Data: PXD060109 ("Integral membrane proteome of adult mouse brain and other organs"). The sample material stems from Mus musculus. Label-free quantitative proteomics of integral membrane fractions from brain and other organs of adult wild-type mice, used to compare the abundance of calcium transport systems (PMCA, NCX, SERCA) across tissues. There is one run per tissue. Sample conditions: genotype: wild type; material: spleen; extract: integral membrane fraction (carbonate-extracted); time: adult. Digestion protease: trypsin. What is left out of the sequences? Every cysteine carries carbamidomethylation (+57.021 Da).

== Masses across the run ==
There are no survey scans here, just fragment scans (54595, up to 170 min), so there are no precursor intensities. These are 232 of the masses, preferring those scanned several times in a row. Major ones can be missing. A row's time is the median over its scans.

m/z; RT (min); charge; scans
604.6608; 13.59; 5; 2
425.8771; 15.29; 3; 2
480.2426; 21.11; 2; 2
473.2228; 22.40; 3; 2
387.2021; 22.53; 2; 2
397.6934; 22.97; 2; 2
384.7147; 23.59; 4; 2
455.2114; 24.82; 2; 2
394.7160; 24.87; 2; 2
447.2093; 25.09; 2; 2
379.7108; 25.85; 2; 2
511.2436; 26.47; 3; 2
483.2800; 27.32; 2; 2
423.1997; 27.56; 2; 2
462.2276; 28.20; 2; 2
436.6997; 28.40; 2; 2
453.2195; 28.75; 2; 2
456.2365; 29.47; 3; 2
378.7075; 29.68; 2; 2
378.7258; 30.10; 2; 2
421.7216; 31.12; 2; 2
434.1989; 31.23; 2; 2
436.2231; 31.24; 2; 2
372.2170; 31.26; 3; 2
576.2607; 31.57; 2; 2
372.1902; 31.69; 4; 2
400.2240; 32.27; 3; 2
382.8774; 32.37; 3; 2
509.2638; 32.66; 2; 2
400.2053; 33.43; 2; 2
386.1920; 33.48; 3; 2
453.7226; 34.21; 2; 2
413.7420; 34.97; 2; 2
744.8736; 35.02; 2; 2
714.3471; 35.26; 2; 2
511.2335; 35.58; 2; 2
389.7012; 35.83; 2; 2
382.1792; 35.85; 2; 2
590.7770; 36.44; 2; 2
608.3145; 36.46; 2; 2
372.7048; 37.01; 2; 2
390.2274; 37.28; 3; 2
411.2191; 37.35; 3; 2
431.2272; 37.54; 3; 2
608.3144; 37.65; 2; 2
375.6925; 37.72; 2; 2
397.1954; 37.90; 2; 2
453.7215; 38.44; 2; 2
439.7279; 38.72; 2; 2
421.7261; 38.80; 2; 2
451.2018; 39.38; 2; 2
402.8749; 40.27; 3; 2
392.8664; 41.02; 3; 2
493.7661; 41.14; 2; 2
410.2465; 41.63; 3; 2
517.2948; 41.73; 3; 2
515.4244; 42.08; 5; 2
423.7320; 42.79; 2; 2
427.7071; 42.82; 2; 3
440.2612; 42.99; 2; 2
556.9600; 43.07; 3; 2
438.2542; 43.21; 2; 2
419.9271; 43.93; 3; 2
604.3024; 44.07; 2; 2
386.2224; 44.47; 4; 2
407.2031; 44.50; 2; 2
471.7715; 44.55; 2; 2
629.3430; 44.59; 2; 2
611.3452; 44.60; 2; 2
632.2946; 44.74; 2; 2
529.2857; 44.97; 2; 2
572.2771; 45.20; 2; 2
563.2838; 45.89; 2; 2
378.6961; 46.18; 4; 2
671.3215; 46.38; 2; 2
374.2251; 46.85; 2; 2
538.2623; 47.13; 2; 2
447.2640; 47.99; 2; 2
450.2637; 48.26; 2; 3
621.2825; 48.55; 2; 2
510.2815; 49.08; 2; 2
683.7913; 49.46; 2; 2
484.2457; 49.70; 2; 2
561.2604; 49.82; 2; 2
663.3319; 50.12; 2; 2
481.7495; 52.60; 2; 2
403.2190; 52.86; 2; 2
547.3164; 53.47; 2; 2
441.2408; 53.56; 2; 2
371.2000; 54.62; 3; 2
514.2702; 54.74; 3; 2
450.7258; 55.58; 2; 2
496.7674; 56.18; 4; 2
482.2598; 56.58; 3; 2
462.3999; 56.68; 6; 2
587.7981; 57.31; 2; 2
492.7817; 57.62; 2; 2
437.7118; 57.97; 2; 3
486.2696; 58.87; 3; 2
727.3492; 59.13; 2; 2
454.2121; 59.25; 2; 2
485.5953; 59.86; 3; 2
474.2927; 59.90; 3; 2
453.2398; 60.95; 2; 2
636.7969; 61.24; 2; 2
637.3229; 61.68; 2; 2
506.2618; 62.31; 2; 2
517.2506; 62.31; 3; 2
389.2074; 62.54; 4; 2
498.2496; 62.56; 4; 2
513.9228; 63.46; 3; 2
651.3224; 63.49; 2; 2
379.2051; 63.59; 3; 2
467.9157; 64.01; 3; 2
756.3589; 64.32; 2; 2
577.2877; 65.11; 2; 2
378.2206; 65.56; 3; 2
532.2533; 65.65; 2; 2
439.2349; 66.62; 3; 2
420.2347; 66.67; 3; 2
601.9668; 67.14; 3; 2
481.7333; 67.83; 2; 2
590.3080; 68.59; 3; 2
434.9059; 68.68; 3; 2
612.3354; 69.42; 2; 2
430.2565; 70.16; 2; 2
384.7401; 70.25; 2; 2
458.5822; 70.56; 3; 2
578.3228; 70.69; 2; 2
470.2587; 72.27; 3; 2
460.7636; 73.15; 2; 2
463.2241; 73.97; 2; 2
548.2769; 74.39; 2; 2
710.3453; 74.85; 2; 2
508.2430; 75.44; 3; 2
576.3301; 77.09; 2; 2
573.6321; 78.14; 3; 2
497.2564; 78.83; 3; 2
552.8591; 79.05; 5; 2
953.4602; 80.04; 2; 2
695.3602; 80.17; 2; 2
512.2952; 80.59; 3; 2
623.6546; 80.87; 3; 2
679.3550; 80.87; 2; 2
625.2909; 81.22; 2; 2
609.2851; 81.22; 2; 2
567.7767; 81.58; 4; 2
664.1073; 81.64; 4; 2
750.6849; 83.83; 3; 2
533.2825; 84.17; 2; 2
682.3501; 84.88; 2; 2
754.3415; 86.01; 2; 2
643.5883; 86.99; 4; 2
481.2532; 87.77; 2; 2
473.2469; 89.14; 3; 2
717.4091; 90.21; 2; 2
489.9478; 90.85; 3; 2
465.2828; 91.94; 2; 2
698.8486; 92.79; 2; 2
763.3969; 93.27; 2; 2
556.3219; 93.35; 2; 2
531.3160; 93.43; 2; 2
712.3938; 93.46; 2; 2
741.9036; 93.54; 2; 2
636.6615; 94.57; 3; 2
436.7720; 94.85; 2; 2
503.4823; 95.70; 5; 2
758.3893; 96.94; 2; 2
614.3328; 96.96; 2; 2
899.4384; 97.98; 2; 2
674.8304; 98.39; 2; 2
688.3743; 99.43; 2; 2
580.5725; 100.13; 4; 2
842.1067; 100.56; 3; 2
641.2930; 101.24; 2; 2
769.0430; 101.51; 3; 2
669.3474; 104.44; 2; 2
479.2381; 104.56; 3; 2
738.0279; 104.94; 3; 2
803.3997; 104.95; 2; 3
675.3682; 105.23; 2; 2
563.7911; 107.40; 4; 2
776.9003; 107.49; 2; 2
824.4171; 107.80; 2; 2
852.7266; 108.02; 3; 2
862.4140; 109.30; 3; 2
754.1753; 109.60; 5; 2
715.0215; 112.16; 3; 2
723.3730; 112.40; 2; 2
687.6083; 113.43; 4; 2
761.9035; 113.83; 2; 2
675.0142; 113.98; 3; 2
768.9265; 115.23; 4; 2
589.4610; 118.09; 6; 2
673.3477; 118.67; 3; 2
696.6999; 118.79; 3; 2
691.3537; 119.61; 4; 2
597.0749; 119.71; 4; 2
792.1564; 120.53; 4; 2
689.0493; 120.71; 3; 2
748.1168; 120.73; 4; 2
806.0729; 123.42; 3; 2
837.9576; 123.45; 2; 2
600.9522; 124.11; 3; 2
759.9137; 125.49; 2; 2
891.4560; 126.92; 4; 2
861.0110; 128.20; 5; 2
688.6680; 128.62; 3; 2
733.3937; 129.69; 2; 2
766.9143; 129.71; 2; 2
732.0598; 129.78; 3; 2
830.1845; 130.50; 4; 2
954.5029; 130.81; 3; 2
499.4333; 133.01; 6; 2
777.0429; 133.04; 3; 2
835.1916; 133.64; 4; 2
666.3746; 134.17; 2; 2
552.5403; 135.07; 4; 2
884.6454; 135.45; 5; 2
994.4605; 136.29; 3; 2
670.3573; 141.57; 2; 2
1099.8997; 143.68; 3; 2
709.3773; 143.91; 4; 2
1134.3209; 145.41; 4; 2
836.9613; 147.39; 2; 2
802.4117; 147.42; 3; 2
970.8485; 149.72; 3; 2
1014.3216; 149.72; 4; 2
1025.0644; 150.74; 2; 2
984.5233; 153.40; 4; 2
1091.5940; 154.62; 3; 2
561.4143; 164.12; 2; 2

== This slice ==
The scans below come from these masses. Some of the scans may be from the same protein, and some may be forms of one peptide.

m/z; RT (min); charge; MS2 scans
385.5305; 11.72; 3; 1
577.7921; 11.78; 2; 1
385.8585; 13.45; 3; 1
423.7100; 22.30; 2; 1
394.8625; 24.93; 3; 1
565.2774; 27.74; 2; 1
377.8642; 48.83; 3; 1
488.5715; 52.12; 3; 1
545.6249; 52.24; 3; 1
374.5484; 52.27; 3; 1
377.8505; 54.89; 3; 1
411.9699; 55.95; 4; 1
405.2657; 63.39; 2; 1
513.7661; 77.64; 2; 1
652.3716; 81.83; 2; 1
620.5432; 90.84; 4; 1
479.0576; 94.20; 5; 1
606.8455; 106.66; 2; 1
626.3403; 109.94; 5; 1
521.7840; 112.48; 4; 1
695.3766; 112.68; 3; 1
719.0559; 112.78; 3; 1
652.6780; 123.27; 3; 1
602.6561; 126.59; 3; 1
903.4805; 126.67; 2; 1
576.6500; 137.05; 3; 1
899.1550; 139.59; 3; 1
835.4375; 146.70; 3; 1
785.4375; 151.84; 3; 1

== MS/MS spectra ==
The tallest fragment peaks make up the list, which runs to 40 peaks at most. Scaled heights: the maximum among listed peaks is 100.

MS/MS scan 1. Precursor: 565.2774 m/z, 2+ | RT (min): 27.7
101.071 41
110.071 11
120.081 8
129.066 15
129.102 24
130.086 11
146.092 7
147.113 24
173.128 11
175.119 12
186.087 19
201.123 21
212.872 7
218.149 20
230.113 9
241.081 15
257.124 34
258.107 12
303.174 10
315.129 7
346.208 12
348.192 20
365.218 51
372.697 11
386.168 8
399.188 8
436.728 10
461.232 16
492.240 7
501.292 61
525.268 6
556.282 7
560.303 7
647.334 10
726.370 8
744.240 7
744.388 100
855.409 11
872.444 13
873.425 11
Best candidate: AGQEPSVDAQK
Posterior probability: 0.98
From: WD repeat- and FYVE domain-containing protein 4 (Wdfy4, E9Q2M9)
Interpreted peaks: 101.071 a2, 129.066 b2, 129.102 y1-H2O, 130.086 y1-NH3, 147.113 y1, 186.087 int GQ, 230.113 int QE-CO, 257.124 b3, 258.107 int QE, 315.129 int GQE, 346.208 y3, 372.697 y7++, 386.168 b4, 399.188 int PSVD, 461.232 y4, 492.240 y9-H2O++, 560.303 y5, 647.334 y6, 726.370 y7-H2O, 744.388 y7, 873.425 y8

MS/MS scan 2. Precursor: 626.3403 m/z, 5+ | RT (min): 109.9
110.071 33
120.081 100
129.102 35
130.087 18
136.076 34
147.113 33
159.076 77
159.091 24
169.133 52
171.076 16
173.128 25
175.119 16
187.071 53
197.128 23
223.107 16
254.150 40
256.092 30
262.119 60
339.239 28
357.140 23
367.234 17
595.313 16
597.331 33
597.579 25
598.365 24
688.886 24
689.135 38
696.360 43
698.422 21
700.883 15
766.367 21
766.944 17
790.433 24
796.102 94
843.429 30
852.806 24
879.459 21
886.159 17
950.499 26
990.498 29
Best candidate: DASTPVGLPGHSQSFLHSLPALRPSQVTVK selected as M+1
Posterior probability: 0.60
From: WD repeat- and FYVE domain-containing protein 4 (Wdfy4, E9Q2M9), if the peptide is right
Interpreted peaks: 110.071 immonium H, 120.081 immonium F, 129.102 y1-H2O, 130.087 y1-NH3, 147.113 y1, 159.076 a2, 169.133 int PV-CO, 187.071 b2, 197.128 int PV, 254.150 int PVG, 256.092 b3-H2O, 357.140 b4-H2O, 367.234 int PVGL, 598.365 y11++, 698.422 y13++, 766.944 y14++, 796.102 y22+++, 852.806 y24+++

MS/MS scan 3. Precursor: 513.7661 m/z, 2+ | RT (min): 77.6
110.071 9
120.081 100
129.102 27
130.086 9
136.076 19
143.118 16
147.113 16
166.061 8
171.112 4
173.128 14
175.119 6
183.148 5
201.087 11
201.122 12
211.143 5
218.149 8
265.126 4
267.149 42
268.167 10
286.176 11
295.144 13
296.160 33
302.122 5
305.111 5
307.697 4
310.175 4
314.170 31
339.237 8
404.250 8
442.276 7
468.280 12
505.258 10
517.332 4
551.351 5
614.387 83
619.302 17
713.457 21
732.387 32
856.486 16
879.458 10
Best candidate: FFLNTGEAK
Posterior probability: 0.99
From: Inactive pancreatic lipase-related protein 1 (Pnliprp1, Q5BKQ4)
Interpreted peaks: 120.081 immonium F, 129.102 y1-H2O, 130.086 y1-NH3, 147.113 y1, 201.087 int EA, 201.122 y2-NH3, 218.149 y2, 267.149 a2, 295.144 b2, 505.258 y5, 619.302 y6, 732.387 y7, 879.458 y8

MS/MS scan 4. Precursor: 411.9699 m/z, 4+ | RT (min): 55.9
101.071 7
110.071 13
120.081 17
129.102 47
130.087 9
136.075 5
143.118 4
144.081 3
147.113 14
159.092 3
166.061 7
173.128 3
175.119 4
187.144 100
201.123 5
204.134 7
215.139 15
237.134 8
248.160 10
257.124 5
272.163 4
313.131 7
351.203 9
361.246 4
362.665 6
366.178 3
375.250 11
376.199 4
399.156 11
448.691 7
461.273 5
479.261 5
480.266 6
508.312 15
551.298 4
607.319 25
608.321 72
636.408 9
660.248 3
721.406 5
Best candidate: VHEKDN[Deamidated]GDIKFLTK
Posterior probability: 0.95
From: Signal peptidase complex catalytic subunit SEC11C (Sec11c, Q9D8V7)
Interpreted peaks: 110.071 immonium H, 120.081 immonium F, 129.102 y1-H2O, 130.087 y1-NH3, 147.113 y1, 237.134 b2, 248.160 y2, 361.246 y3, 362.665 b6++, 366.178 b3, 375.250 y6++, 448.691 b8++, 461.273 y8++, 508.312 y4, 636.408 y5

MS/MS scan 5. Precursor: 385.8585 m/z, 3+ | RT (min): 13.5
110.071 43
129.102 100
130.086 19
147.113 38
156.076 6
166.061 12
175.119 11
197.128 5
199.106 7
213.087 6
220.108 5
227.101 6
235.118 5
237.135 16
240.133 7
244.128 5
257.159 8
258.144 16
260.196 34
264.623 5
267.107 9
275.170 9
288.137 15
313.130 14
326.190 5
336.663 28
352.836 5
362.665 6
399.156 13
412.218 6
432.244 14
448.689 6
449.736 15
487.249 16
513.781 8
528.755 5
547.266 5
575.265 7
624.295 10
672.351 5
Relative to scan 4, the neutral mass is about 489.30 Da lighter. Recurring here: scan 4's b2, b6++, b8++ and y1.
Best candidate: VHEKDN[Deamidated]GDIK
Posterior probability: 0.99
From: Signal peptidase complex catalytic subunit SEC11C (Sec11c, Q9D8V7)
Interpreted peaks: 110.071 immonium H, 129.102 y1-H2O, 130.086 y1-NH3, 147.113 y1, 237.135 b2, 260.196 y2, 352.836 y9+++, 362.665 b6++, 432.244 y4, 448.689 b8++, 528.755 y9++, 547.266 y5

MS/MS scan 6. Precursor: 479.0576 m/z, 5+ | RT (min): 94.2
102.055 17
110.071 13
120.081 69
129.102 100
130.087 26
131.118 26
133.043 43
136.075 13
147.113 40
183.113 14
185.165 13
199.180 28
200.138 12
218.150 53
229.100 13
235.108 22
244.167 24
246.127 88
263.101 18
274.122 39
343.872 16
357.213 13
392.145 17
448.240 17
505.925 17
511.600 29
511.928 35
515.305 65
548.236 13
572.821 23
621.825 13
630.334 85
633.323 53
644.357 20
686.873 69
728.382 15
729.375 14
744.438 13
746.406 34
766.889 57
Best candidate: LKDFELLCLDDTRKPVTEAK
Posterior probability: 0.99
From: Lactotransferrin (Ltf, P08071)
Interpreted peaks: 102.055 immonium E, 120.081 immonium F, 129.102 y1-H2O, 130.087 y1-NH3, 133.043 immonium C(cam), 147.113 y1, 200.138 y2-H2O, 218.150 y2, 235.108 int DF-CO, 246.127 int LC-CO, 263.101 int DF, 274.122 int LC, 343.872 y9+++, 357.213 b3, 392.145 int DFE, 448.240 y4, 511.600 y13+++, 515.305 y9++, 572.821 y10++, 621.825 y11-NH3++, 630.334 y11++, 633.323 b5, 644.357 y6, 686.873 y12++, 729.375 b6-NH3, 746.406 b6, 766.889 y13++

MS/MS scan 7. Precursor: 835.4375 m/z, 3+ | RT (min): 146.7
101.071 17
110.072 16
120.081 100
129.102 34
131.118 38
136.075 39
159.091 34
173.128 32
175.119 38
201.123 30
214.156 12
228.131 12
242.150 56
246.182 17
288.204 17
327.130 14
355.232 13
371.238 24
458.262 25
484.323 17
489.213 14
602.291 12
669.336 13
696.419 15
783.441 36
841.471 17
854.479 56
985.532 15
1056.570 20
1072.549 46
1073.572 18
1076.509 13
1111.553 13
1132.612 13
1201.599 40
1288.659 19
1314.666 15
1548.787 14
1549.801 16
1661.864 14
Best candidate: LQSCLQILSFLESMASGTLHLR
Posterior probability: 0.99
From: WD repeat- and FYVE domain-containing protein 4 (Wdfy4, E9Q2M9)
Interpreted peaks: 101.071 immonium Q, 110.072 immonium H, 120.081 immonium F, 173.128 int LS-CO, 175.119 y1, 201.123 int LS, 214.156 a2, 242.150 b2, 288.204 y2, 355.232 int LQI, 489.213 b4, 602.291 b5, 696.419 y6, 783.441 y7, 854.479 y8, 985.532 y9, 1072.549 y10, 1201.599 y11, 1314.666 y12, 1548.787 y14, 1549.801 y14 isotope, 1661.864 y15

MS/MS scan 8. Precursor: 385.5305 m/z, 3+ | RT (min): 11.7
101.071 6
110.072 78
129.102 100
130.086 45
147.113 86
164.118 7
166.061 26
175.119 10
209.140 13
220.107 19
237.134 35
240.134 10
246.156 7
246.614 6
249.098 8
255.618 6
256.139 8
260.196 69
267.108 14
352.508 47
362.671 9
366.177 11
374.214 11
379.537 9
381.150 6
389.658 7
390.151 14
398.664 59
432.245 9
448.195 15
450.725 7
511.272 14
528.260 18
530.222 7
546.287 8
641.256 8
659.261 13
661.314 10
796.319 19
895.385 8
Against scan 5, the neutral mass is about 0.98 Da lighter. Shared peaks include scan 5's b2, y1, y2 and y4. Moved by the same mass, divided by the ion's charge: that scan's b8++ to 448.195, y5 to 546.287, y9++ to 528.260, y9+++ to 352.508.
Best candidate: VHEKDNGDIK
Posterior probability: 0.99
From: Signal peptidase complex catalytic subunit SEC11C (Sec11c, Q9D8V7)
Interpreted peaks: 110.072 immonium H, 129.102 y1-H2O, 130.086 y1-NH3, 147.113 y1, 209.140 a2, 237.134 b2, 249.098 int HE-H2O, 260.196 y2, 267.108 int HE, 352.508 y9+++, 366.177 b3, 432.245 y4, 448.195 b8++, 450.725 y8-H2O++, 528.260 y9++, 546.287 y5, 661.314 y6, 895.385 b8

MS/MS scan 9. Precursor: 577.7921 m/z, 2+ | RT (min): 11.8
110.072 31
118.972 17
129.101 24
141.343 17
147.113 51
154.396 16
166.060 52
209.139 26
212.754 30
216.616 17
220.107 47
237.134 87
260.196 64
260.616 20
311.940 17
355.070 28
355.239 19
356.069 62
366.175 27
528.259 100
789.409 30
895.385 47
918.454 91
Same neutral mass as scan 8, in a different charge state and at about the same time. Recurring here: that scan's b2, b3, b8, y1, y2 and y9++.
Best candidate: VHEKDNGDIK
Posterior probability: 0.99
From: Signal peptidase complex catalytic subunit SEC11C (Sec11c, Q9D8V7)
Interpreted peaks: 110.072 immonium H, 129.101 y1-H2O, 147.113 y1, 209.139 a2, 237.134 b2, 260.196 y2, 366.175 b3, 528.259 y9++, 789.409 y7, 895.385 b8, 918.454 y8

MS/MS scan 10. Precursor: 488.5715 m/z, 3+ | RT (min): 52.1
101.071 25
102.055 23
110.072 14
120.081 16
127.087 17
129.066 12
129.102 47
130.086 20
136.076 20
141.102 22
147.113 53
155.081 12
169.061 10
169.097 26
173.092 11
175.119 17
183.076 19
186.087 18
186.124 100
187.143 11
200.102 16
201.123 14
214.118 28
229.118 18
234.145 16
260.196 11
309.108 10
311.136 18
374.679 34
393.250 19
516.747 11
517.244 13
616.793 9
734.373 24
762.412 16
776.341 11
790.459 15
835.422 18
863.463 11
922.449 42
Best candidate: NVEAQSTEEMVVK
Posterior probability: 0.40
Interpreted peaks: 101.071 immonium Q, 102.055 immonium E, 129.102 y1-H2O, 130.086 y1-NH3, 147.113 y1, 186.124 a2, 214.118 b2, 517.244 y9-NH3++, 616.793 y11-H2O++, 734.373 y6, 835.422 y7, 922.449 y8

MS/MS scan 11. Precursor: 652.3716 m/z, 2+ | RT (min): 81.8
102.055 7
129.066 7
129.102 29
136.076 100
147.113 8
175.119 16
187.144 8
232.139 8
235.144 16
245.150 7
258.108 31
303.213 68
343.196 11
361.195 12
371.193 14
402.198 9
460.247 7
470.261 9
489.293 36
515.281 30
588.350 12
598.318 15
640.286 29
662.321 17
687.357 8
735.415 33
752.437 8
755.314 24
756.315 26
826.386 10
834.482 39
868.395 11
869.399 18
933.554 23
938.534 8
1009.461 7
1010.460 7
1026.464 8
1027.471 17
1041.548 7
Best candidate: AGEIVVFKVEGR
Posterior probability: 0.99
From: Signal peptidase complex catalytic subunit SEC11C (Sec11c, Q9D8V7)
Interpreted peaks: 102.055 immonium E, 129.066 b2, 175.119 y1, 232.139 y2, 258.108 b3, 343.196 a4, 371.193 b4, 460.247 y4, 470.261 b5, 588.350 y5, 735.415 y6, 834.482 y7, 933.554 y8

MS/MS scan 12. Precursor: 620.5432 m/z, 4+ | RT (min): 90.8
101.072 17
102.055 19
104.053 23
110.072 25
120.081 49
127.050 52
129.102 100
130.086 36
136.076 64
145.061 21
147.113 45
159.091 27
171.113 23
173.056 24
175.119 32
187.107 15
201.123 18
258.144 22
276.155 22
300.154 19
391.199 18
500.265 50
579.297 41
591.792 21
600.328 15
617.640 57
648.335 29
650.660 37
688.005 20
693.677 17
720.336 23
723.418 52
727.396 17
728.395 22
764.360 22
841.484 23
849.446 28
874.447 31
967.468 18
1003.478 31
Best candidate: GDNNEVDDRGLYKEGQNWLEK
Posterior probability: 0.90
From: Signal peptidase complex catalytic subunit SEC11C (Sec11c, Q9D8V7)
Interpreted peaks: 101.072 immonium Q, 102.055 immonium E, 129.102 y1-H2O, 130.086 y1-NH3, 136.076 immonium Y, 145.061 a2, 147.113 y1, 159.091 immonium W, 173.056 b2, 258.144 y2-H2O, 276.155 y2, 579.297 y14+++, 617.640 y15+++, 650.660 y16+++, 693.677 y17+++, 874.447 y7, 1003.478 y8

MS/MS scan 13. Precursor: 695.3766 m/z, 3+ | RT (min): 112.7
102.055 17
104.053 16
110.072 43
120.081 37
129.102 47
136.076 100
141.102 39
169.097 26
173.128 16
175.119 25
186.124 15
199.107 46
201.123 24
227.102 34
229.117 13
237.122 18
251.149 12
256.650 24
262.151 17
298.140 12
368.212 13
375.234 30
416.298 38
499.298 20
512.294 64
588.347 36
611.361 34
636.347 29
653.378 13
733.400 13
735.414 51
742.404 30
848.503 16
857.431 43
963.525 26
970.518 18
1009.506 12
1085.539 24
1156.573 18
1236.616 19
Best candidate: GAVGTHLPTSSLDIFGDLRK
Posterior probability: 0.90
From: Signal peptidase complex catalytic subunit SEC11C (Sec11c, Q9D8V7)
Interpreted peaks: 110.072 immonium H, 120.081 immonium F, 129.102 y1-H2O, 368.212 y6++, 416.298 y3, 588.347 y5, 636.347 b7, 733.400 b8, 735.414 y6, 848.503 y7, 963.525 y8, 1236.616 b13

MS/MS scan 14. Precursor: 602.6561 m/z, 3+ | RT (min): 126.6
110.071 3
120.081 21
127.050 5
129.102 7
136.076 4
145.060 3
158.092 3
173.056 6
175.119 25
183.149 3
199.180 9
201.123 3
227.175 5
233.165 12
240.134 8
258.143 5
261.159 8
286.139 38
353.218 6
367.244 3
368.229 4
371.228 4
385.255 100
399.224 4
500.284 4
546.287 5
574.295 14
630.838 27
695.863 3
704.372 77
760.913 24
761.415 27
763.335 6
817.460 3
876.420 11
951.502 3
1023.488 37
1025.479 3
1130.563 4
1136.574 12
Best candidate: GDLLFLTNFREDPIR
Posterior probability: 0.99
From: Signal peptidase complex catalytic subunit SEC11C (Sec11c, Q9D8V7)
Interpreted peaks: 120.081 immonium F, 145.060 a2, 158.092 y1-NH3, 173.056 b2, 175.119 y1, 199.180 int LL-CO, 227.175 int LL, 233.165 int LF-CO, 258.143 a3, 261.159 int LF, 286.139 b3, 367.244 y3-H2O, 368.229 y3-NH3, 371.228 a4, 385.255 y3, 399.224 b4, 500.284 y4, 546.287 b5, 574.295 y9++, 630.838 y10++, 695.863 y11-NH3++, 704.372 y11++, 760.913 y12++, 761.415 y12++ isotope, 817.460 y13++, 1130.563 y9-NH3

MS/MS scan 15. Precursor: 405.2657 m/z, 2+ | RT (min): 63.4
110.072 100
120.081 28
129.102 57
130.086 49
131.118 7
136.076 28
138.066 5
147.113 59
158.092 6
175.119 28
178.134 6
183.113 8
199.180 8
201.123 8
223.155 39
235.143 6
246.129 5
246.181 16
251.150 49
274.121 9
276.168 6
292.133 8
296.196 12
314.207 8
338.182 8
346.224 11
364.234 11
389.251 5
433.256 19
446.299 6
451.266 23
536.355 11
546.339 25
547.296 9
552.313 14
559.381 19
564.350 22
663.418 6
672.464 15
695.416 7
Best candidate: HLLSLVK
Posterior probability: 0.99
From: WD repeat- and FYVE domain-containing protein 4 (Wdfy4, E9Q2M9)
Interpreted peaks: 110.072 immonium H, 129.102 y1-H2O, 130.086 y1-NH3, 147.113 y1, 183.113 int LS-H2O, 201.123 int LS, 223.155 a2, 246.181 y2, 251.150 b2, 296.196 int LLS-H2O, 314.207 int LLS, 346.224 b3-H2O, 364.234 b3, 433.256 b4-H2O, 446.299 y4, 451.266 b4, 536.355 a5, 546.339 b5-H2O, 559.381 y5, 564.350 b5, 663.418 b6, 672.464 y6

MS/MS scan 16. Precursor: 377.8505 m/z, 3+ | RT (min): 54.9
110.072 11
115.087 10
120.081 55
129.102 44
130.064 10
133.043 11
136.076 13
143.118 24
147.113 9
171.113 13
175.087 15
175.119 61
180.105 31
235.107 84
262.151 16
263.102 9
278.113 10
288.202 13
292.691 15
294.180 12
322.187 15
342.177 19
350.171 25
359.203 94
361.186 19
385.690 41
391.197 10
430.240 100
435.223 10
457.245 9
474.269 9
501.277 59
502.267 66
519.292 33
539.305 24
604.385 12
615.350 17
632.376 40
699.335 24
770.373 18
Best candidate: DFVACNHLR
Posterior probability: 0.99
From: Inactive pancreatic lipase-related protein 1 (Pnliprp1, Q5BKQ4)
Interpreted peaks: 110.072 immonium H, 120.081 immonium F, 133.043 immonium C(cam), 175.119 y1, 235.107 a2, 263.102 b2, 288.202 y2, 350.171 y5++, 385.690 y6++, 435.223 y7++, 539.305 y4, 699.335 y5, 770.373 y6
Further peaks fit a co-eluting peptide: KLYNIAAPSR, 3+, precursor 378.22. Ions: 262.151 y2, 359.203 y3, 430.240 y4, 501.277 y5, 519.292 b4, 632.376 b5

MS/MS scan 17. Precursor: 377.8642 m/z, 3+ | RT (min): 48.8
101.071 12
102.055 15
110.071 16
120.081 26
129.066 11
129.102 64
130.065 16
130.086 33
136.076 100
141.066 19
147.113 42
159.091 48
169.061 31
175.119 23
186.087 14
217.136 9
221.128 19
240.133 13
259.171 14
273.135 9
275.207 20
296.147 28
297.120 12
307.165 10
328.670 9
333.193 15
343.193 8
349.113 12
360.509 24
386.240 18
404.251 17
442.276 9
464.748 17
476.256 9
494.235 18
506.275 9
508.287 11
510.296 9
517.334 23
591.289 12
Best candidate: EGQNWLEKK
Posterior probability: 0.99
From: Signal peptidase complex catalytic subunit SEC11C (Sec11c, Q9D8V7)
Interpreted peaks: 101.071 immonium Q, 102.055 a1, 129.102 y1-H2O, 130.086 y1-NH3, 147.113 y1, 159.091 immonium W, 169.061 b2-H2O, 259.171 y4++, 275.207 y2, 297.120 b3-H2O, 386.240 y3-H2O, 404.251 y3, 464.748 y7-NH3++, 517.334 y4

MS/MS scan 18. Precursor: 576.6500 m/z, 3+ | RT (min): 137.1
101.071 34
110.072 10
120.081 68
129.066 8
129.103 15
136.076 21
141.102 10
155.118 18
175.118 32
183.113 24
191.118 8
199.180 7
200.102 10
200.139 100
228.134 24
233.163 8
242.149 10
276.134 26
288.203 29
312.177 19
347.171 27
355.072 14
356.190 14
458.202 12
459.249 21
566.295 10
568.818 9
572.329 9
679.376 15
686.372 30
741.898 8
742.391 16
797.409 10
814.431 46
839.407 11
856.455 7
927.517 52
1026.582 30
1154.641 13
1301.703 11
Best candidate: NLQAFQVLQNLFHR
Posterior probability: 0.99
From: WD repeat- and FYVE domain-containing protein 4 (Wdfy4, E9Q2M9)
Interpreted peaks: 101.071 immonium Q, 110.072 immonium H, 120.081 immonium F, 175.118 y1, 200.102 int QA, 200.139 a2, 228.134 b2, 242.149 int LQ, 276.134 int FQ, 312.177 y2, 347.171 int QAF, 356.190 b3, 459.249 y3, 572.329 y4, 686.372 y5, 742.391 y12-NH3++, 797.409 y6-NH3, 814.431 y6, 927.517 y7, 1026.582 y8, 1154.641 y9, 1301.703 y10

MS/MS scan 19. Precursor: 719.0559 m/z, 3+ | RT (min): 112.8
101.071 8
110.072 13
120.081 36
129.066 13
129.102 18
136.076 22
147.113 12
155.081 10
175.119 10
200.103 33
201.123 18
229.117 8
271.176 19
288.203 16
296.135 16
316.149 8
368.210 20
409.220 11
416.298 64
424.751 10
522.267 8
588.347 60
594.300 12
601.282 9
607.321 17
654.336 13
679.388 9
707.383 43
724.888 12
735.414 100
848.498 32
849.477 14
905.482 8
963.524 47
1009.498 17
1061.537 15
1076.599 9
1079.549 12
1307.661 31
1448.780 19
Compared with scan 13, the neutral mass is about 71.04 Da heavier. Shared peaks include that scan's y3, y5, y6, y6++, y7 and y8. Moved by the same mass: scan 13's b7 to 707.383 (b8 here), b13 to 1307.661 (b14 here).
Best candidate: AGAVGTHLPTSSLDIFGDLRK
Posterior probability: 0.99
From: Signal peptidase complex catalytic subunit SEC11C (Sec11c, Q9D8V7)
Interpreted peaks: 101.071 a2, 110.072 immonium H, 120.081 immonium F, 129.066 b2, 129.102 y1-H2O, 147.113 y1, 200.103 b3, 201.123 int SL, 229.117 int LD, 296.135 int GTH, 316.149 int SLD, 368.210 y6++, 409.220 int GTHL, 416.298 y3, 424.751 y7++, 588.347 y5, 594.300 b7, 601.282 int PTSSLD, 654.336 b14++, 679.388 a8, 707.383 b8, 724.888 y13++, 735.414 y6, 848.498 y7, 905.482 b10, 963.524 y8, 1061.537 b12-H2O, 1076.599 y9, 1079.549 b12, 1307.661 b14, 1448.780 y13

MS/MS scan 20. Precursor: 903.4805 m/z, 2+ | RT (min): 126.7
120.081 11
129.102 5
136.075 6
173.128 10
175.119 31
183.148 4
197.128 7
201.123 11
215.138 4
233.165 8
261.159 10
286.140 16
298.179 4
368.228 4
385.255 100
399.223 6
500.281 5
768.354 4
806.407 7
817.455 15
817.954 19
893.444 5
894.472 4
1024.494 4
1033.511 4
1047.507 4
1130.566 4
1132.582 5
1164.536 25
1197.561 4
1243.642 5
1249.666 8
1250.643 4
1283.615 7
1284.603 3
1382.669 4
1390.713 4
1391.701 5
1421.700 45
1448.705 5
The same neutral mass as scan 14, in a different charge state and at about the same time. The peaks in common include scan 14's b3, b4, y1, y3, y4 and y13++.
Best candidate: GDLLFLTNFREDPIR
Posterior probability: 0.90
From: Signal peptidase complex catalytic subunit SEC11C (Sec11c, Q9D8V7)
Interpreted peaks: 120.081 immonium F, 175.119 y1, 197.128 int LT-H2O, 215.138 int LT, 233.165 int LF-CO, 261.159 int LF, 286.140 b3, 368.228 y3-NH3, 385.255 y3, 399.223 b4, 500.281 y4, 817.455 y13++, 817.954 y13++ isotope, 894.472 parent-H2O++, 1130.566 y9-NH3, 1243.642 y10-NH3, 1390.713 y11-NH3, 1421.700 b12

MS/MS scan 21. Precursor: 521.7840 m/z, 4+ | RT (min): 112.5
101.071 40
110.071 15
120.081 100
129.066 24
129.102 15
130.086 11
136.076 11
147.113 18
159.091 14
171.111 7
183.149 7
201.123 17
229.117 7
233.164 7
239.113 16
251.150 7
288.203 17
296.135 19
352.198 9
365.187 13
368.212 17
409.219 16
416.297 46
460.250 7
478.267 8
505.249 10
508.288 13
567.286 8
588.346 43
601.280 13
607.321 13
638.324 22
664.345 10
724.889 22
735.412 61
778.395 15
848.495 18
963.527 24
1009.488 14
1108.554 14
Same neutral mass as scan 13, at another charge and at about the same time. The peaks in common include scan 13's y3, y5, y6, y6++, y7 and y8.
Best candidate: GAVGTHLPTSSLDIFGDLRK
Posterior probability: 0.90
From: Signal peptidase complex catalytic subunit SEC11C (Sec11c, Q9D8V7)
Interpreted peaks: 101.071 a2, 110.071 immonium H, 120.081 immonium F, 129.066 b2, 129.102 y1-H2O, 130.086 y1-NH3, 147.113 y1, 171.111 int AV, 201.123 int SL, 229.117 int LD, 239.113 int TH, 251.150 int HL, 296.135 int GTH, 352.198 int THL, 368.212 y6++, 409.219 int GTHL, 416.297 y3, 505.249 b6-H2O, 588.346 y5, 601.280 int PTSSLD, 724.889 y13++, 735.412 y6, 848.495 y7, 963.527 y8

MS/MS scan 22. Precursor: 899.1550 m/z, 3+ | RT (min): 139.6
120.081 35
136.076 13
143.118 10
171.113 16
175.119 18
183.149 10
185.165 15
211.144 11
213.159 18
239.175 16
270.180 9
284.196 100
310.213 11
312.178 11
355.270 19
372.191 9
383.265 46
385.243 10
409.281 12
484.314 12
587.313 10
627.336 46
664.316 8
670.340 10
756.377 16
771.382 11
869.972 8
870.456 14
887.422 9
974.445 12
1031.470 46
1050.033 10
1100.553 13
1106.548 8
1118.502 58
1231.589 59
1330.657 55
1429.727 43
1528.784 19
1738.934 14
Best candidate: GLIVLTGSESPIVVVLSGSMEPAFHR
Posterior probability: 0.99
From: Signal peptidase complex catalytic subunit SEC11C (Sec11c, Q9D8V7)
Interpreted peaks: 120.081 immonium F, 143.118 a2, 171.113 b2, 175.119 y1, 183.149 int PI-CO, 185.165 int IV-CO, 211.144 int PI, 213.159 int IV, 284.196 b3, 310.213 int PIV, 312.178 y2, 355.270 a4, 383.265 b4, 409.281 int PIVV, 627.336 y5, 756.377 y6, 869.972 y16++, 887.422 y7, 974.445 y8, 1031.470 y9, 1050.033 y20++, 1100.553 y21++, 1118.502 y10, 1231.589 y11, 1330.657 y12, 1429.727 y13, 1528.784 y14, 1738.934 y16

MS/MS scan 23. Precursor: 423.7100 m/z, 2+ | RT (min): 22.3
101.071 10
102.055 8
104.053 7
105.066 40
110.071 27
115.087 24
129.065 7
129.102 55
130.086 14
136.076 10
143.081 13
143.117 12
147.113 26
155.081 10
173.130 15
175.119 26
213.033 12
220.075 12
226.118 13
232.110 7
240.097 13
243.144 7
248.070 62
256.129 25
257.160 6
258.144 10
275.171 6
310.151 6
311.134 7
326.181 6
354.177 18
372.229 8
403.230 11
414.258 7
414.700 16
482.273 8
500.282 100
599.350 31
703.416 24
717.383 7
Best candidate: SCVPGAQK
Posterior probability: 0.99
From: Lactotransferrin (Ltf, P08071)
Interpreted peaks: 101.071 immonium Q, 129.102 y1-H2O, 130.086 y1-NH3, 147.113 y1, 220.075 a2, 226.118 int PGA, 248.070 b2, 257.160 y2-H2O, 258.144 y2-NH3, 275.171 y2, 354.177 int PGAQ, 403.230 y4, 500.282 y5, 599.350 y6

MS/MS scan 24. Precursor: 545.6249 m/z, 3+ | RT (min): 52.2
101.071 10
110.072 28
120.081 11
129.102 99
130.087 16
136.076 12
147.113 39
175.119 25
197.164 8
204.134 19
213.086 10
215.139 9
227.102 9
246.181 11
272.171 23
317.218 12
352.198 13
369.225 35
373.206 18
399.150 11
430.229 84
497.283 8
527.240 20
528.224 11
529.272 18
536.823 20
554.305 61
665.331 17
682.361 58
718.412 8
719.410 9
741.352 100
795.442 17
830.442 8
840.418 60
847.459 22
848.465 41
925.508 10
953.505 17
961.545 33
Best candidate: RPSTSPDVLQGQPPR
Posterior probability: 0.99
From: Ubiquitin-conjugating enzyme E2 J1 (Ube2j1, Q9JJZ4)
Interpreted peaks: 101.071 immonium Q, 175.119 y1, 213.086 int PD, 272.171 y2, 352.198 y3-NH3, 369.225 y3, 497.283 y4, 529.272 b5, 554.305 y5, 665.331 y6-NH3, 682.361 y6, 741.352 b7, 795.442 y7, 840.418 b8, 925.508 a9, 953.505 b9

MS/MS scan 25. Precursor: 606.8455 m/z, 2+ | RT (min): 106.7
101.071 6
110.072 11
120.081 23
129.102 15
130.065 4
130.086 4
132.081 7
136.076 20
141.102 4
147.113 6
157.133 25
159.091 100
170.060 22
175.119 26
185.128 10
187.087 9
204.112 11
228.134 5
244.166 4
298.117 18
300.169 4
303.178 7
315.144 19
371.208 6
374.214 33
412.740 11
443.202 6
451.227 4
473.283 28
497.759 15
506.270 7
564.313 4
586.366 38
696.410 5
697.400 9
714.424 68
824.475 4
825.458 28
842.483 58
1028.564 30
Best candidate: ALWQQLVAQR
Posterior probability: 0.99
From: WD repeat- and FYVE domain-containing protein 4 (Wdfy4, E9Q2M9)
Interpreted peaks: 101.071 immonium Q, 157.133 a2, 159.091 immonium W, 175.119 y1, 185.128 b2, 300.169 int LW, 303.178 y2, 315.144 int WQ, 371.208 b3, 374.214 y3, 443.202 int WQQ, 473.283 y4, 506.270 y8-NH3++, 586.366 y5, 697.400 y6-NH3, 714.424 y6, 825.458 y7-NH3, 842.483 y7, 1028.564 y8

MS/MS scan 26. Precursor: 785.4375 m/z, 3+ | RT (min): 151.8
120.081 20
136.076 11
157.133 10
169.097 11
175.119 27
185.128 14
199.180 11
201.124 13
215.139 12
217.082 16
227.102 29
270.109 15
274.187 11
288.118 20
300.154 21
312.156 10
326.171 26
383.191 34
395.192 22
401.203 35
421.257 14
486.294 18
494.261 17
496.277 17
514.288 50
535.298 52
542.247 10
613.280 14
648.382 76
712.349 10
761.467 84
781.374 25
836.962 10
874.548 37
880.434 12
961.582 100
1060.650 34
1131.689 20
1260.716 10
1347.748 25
Best candidate: LADTLPAPEVSEAVSLILNFVR
Posterior probability: 0.99
From: WD repeat- and FYVE domain-containing protein 4 (Wdfy4, E9Q2M9)
Interpreted peaks: 120.081 immonium F, 157.133 a2, 169.097 int PA, 175.119 y1, 185.128 b2, 201.124 int SL, 215.139 int TL, 217.082 int DT, 227.102 int PE, 270.109 int ADT-H2O, 274.187 y2, 288.118 int ADT, 300.154 b3, 326.171 int PEV, 383.191 b4-H2O, 395.192 int PAPE, 401.203 b4, 421.257 y3, 486.294 a5, 494.261 int PAPEV, 496.277 b5-H2O, 514.288 b5, 535.298 y4, 542.247 int PEVSE, 613.280 int PEVSEA, 648.382 y5, 761.467 y6, 836.962 y15++, 874.548 y7, 961.582 y8, 1060.650 y9, 1131.689 y10

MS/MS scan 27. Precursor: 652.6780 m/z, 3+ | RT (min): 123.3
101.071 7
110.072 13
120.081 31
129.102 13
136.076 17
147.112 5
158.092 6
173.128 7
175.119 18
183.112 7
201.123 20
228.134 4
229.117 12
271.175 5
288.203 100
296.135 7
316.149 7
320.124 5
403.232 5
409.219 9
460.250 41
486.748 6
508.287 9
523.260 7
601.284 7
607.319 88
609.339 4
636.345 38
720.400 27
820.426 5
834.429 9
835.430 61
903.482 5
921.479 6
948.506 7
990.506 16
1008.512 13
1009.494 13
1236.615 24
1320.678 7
Relative to scan 21, the neutral mass is about 128.09 Da lighter. Shifted by that mass: scan 21's y3 to 288.203 (y2 here), y5 to 460.250 (y4 here), y6 to 607.319 (y5 here), y7 to 720.400 (y6 here), y8 to 835.430 (y7 here).
Best candidate: GAVGTHLPTSSLDIFGDLR
Posterior probability: 0.99
From: Signal peptidase complex catalytic subunit SEC11C (Sec11c, Q9D8V7)
Interpreted peaks: 101.071 a2, 110.072 immonium H, 120.081 immonium F, 158.092 y1-NH3, 173.128 int SL-CO, 175.119 y1, 183.112 int SL-H2O, 201.123 int SL, 228.134 b3, 229.117 int LD, 271.175 y2-NH3, 288.203 y2, 296.135 int GTH, 316.149 int SLD, 320.124 int FGD, 403.232 y3, 409.219 int GTHL, 460.250 y4, 523.260 b6, 601.284 int PTSSLD, 607.319 y5, 636.345 b7, 720.400 y6, 835.430 y7, 921.479 b10, 948.506 y8, 990.506 b11-H2O, 1008.512 b11, 1236.615 b13, 1320.678 y12

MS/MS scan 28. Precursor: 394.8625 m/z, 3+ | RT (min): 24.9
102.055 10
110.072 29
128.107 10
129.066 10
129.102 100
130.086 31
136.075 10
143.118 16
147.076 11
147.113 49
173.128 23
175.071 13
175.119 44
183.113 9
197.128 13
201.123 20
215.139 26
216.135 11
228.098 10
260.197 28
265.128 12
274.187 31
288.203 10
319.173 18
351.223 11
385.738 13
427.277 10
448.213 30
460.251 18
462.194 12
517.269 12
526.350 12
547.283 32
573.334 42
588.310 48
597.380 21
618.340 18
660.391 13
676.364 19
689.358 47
Best candidate: [Formyl]-VHEKDNGDIK
Posterior probability: 0.40
From: Signal peptidase complex catalytic subunit SEC11C (Sec11c, Q9D8V7), if the peptide is right
Interpreted peaks: 102.055 immonium E, 110.072 immonium H, 129.102 y1-H2O, 130.086 y1-NH3, 147.113 y1, 260.197 y2, 265.128 b2, 462.194 b8++

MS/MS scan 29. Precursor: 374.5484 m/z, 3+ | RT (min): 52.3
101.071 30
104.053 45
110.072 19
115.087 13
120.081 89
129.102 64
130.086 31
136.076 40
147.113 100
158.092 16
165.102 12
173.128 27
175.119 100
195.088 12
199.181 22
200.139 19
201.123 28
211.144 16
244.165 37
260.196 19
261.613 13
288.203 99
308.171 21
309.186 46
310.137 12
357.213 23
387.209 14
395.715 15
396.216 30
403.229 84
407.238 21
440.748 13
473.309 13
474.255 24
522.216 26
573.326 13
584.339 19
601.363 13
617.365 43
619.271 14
Best candidate: GAIGHIVPTEK
Posterior probability: 0.90
From: WD repeat- and FYVE domain-containing protein 4 (Wdfy4, E9Q2M9)
Interpreted peaks: 101.071 a2, 110.072 immonium H, 129.102 y1-H2O, 130.086 y1-NH3, 147.113 y1, 308.171 int IGH, 403.229 y7-H2O++, 407.238 int GHIV, 440.748 y8++, 474.255 y4, 573.326 y5

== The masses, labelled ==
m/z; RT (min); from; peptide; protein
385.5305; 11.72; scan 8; VHEKDNGDIK; Sec11c
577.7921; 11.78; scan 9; VHEKDNGDIK; Sec11c
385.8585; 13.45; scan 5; VHEKDN[Deamidated]GDIK; Sec11c
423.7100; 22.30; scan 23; SCVPGAQK; Ltf
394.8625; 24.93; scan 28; [Formyl]-VHEKDNGDIK (only a guess); Sec11c, if the peptide is right
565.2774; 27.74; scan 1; AGQEPSVDAQK; Wdfy4
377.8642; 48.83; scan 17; EGQNWLEKK; Sec11c
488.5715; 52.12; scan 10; NVEAQSTEEMVVK (only a guess); -
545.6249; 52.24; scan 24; RPSTSPDVLQGQPPR; Ube2j1
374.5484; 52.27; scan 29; GAIGHIVPTEK; Wdfy4
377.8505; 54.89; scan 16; DFVACNHLR; Pnliprp1
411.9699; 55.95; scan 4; VHEKDN[Deamidated]GDIKFLTK; Sec11c
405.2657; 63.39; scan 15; HLLSLVK; Wdfy4
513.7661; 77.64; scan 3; FFLNTGEAK; Pnliprp1
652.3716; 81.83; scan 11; AGEIVVFKVEGR; Sec11c
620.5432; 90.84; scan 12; GDNNEVDDRGLYKEGQNWLEK; Sec11c
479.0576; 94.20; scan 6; LKDFELLCLDDTRKPVTEAK; Ltf
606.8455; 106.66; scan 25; ALWQQLVAQR; Wdfy4
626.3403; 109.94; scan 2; DASTPVGLPGHSQSFLHSLPALRPSQVTVK selected as M+1 (uncertain); Wdfy4, if the peptide is right
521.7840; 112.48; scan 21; GAVGTHLPTSSLDIFGDLRK; Sec11c
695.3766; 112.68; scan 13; GAVGTHLPTSSLDIFGDLRK; Sec11c
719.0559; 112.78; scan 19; AGAVGTHLPTSSLDIFGDLRK; Sec11c
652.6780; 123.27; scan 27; GAVGTHLPTSSLDIFGDLR; Sec11c
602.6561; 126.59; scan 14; GDLLFLTNFREDPIR; Sec11c
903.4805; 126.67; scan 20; GDLLFLTNFREDPIR; Sec11c
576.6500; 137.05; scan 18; NLQAFQVLQNLFHR; Wdfy4
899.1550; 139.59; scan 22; GLIVLTGSESPIVVVLSGSMEPAFHR; Sec11c
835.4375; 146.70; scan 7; LQSCLQILSFLESMASGTLHLR; Wdfy4
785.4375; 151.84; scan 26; LADTLPAPEVSEAVSLILNFVR; Wdfy4

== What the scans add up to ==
- Scans 1, 7, 15, 18, 25, 26 and 29: 7 peptides of WD repeat- and FYVE domain-containing protein 4 (Wdfy4, E9Q2M9). These scans cover residues 275-296, 382-395, 760-781, 790-800, 862-868, 2118-2127 and 2874-2884 of its 3183 residues. Scan 2 may belong here too.
- Scans 3 and 16: 2 peptides of Inactive pancreatic lipase-related protein 1 (Pnliprp1, Q5BKQ4). These scans cover residues 275-283 and 343-351 of its 473 residues.
- Scans 4, 5, 8, 9, 11, 12, 13, 14, 17, 19, 20, 21, 22 and 27: 10 peptides of Signal peptidase complex catalytic subunit SEC11C (Sec11c, Q9D8V7). These scans cover residues 4-24, 50-102 and 113-148 of its 192 residues. Scan 28 may belong here too.
- Scans 6 and 23: 2 peptides of Lactotransferrin (Ltf, P08071). These scans cover residues 174-181 and 584-603 of its 707 residues.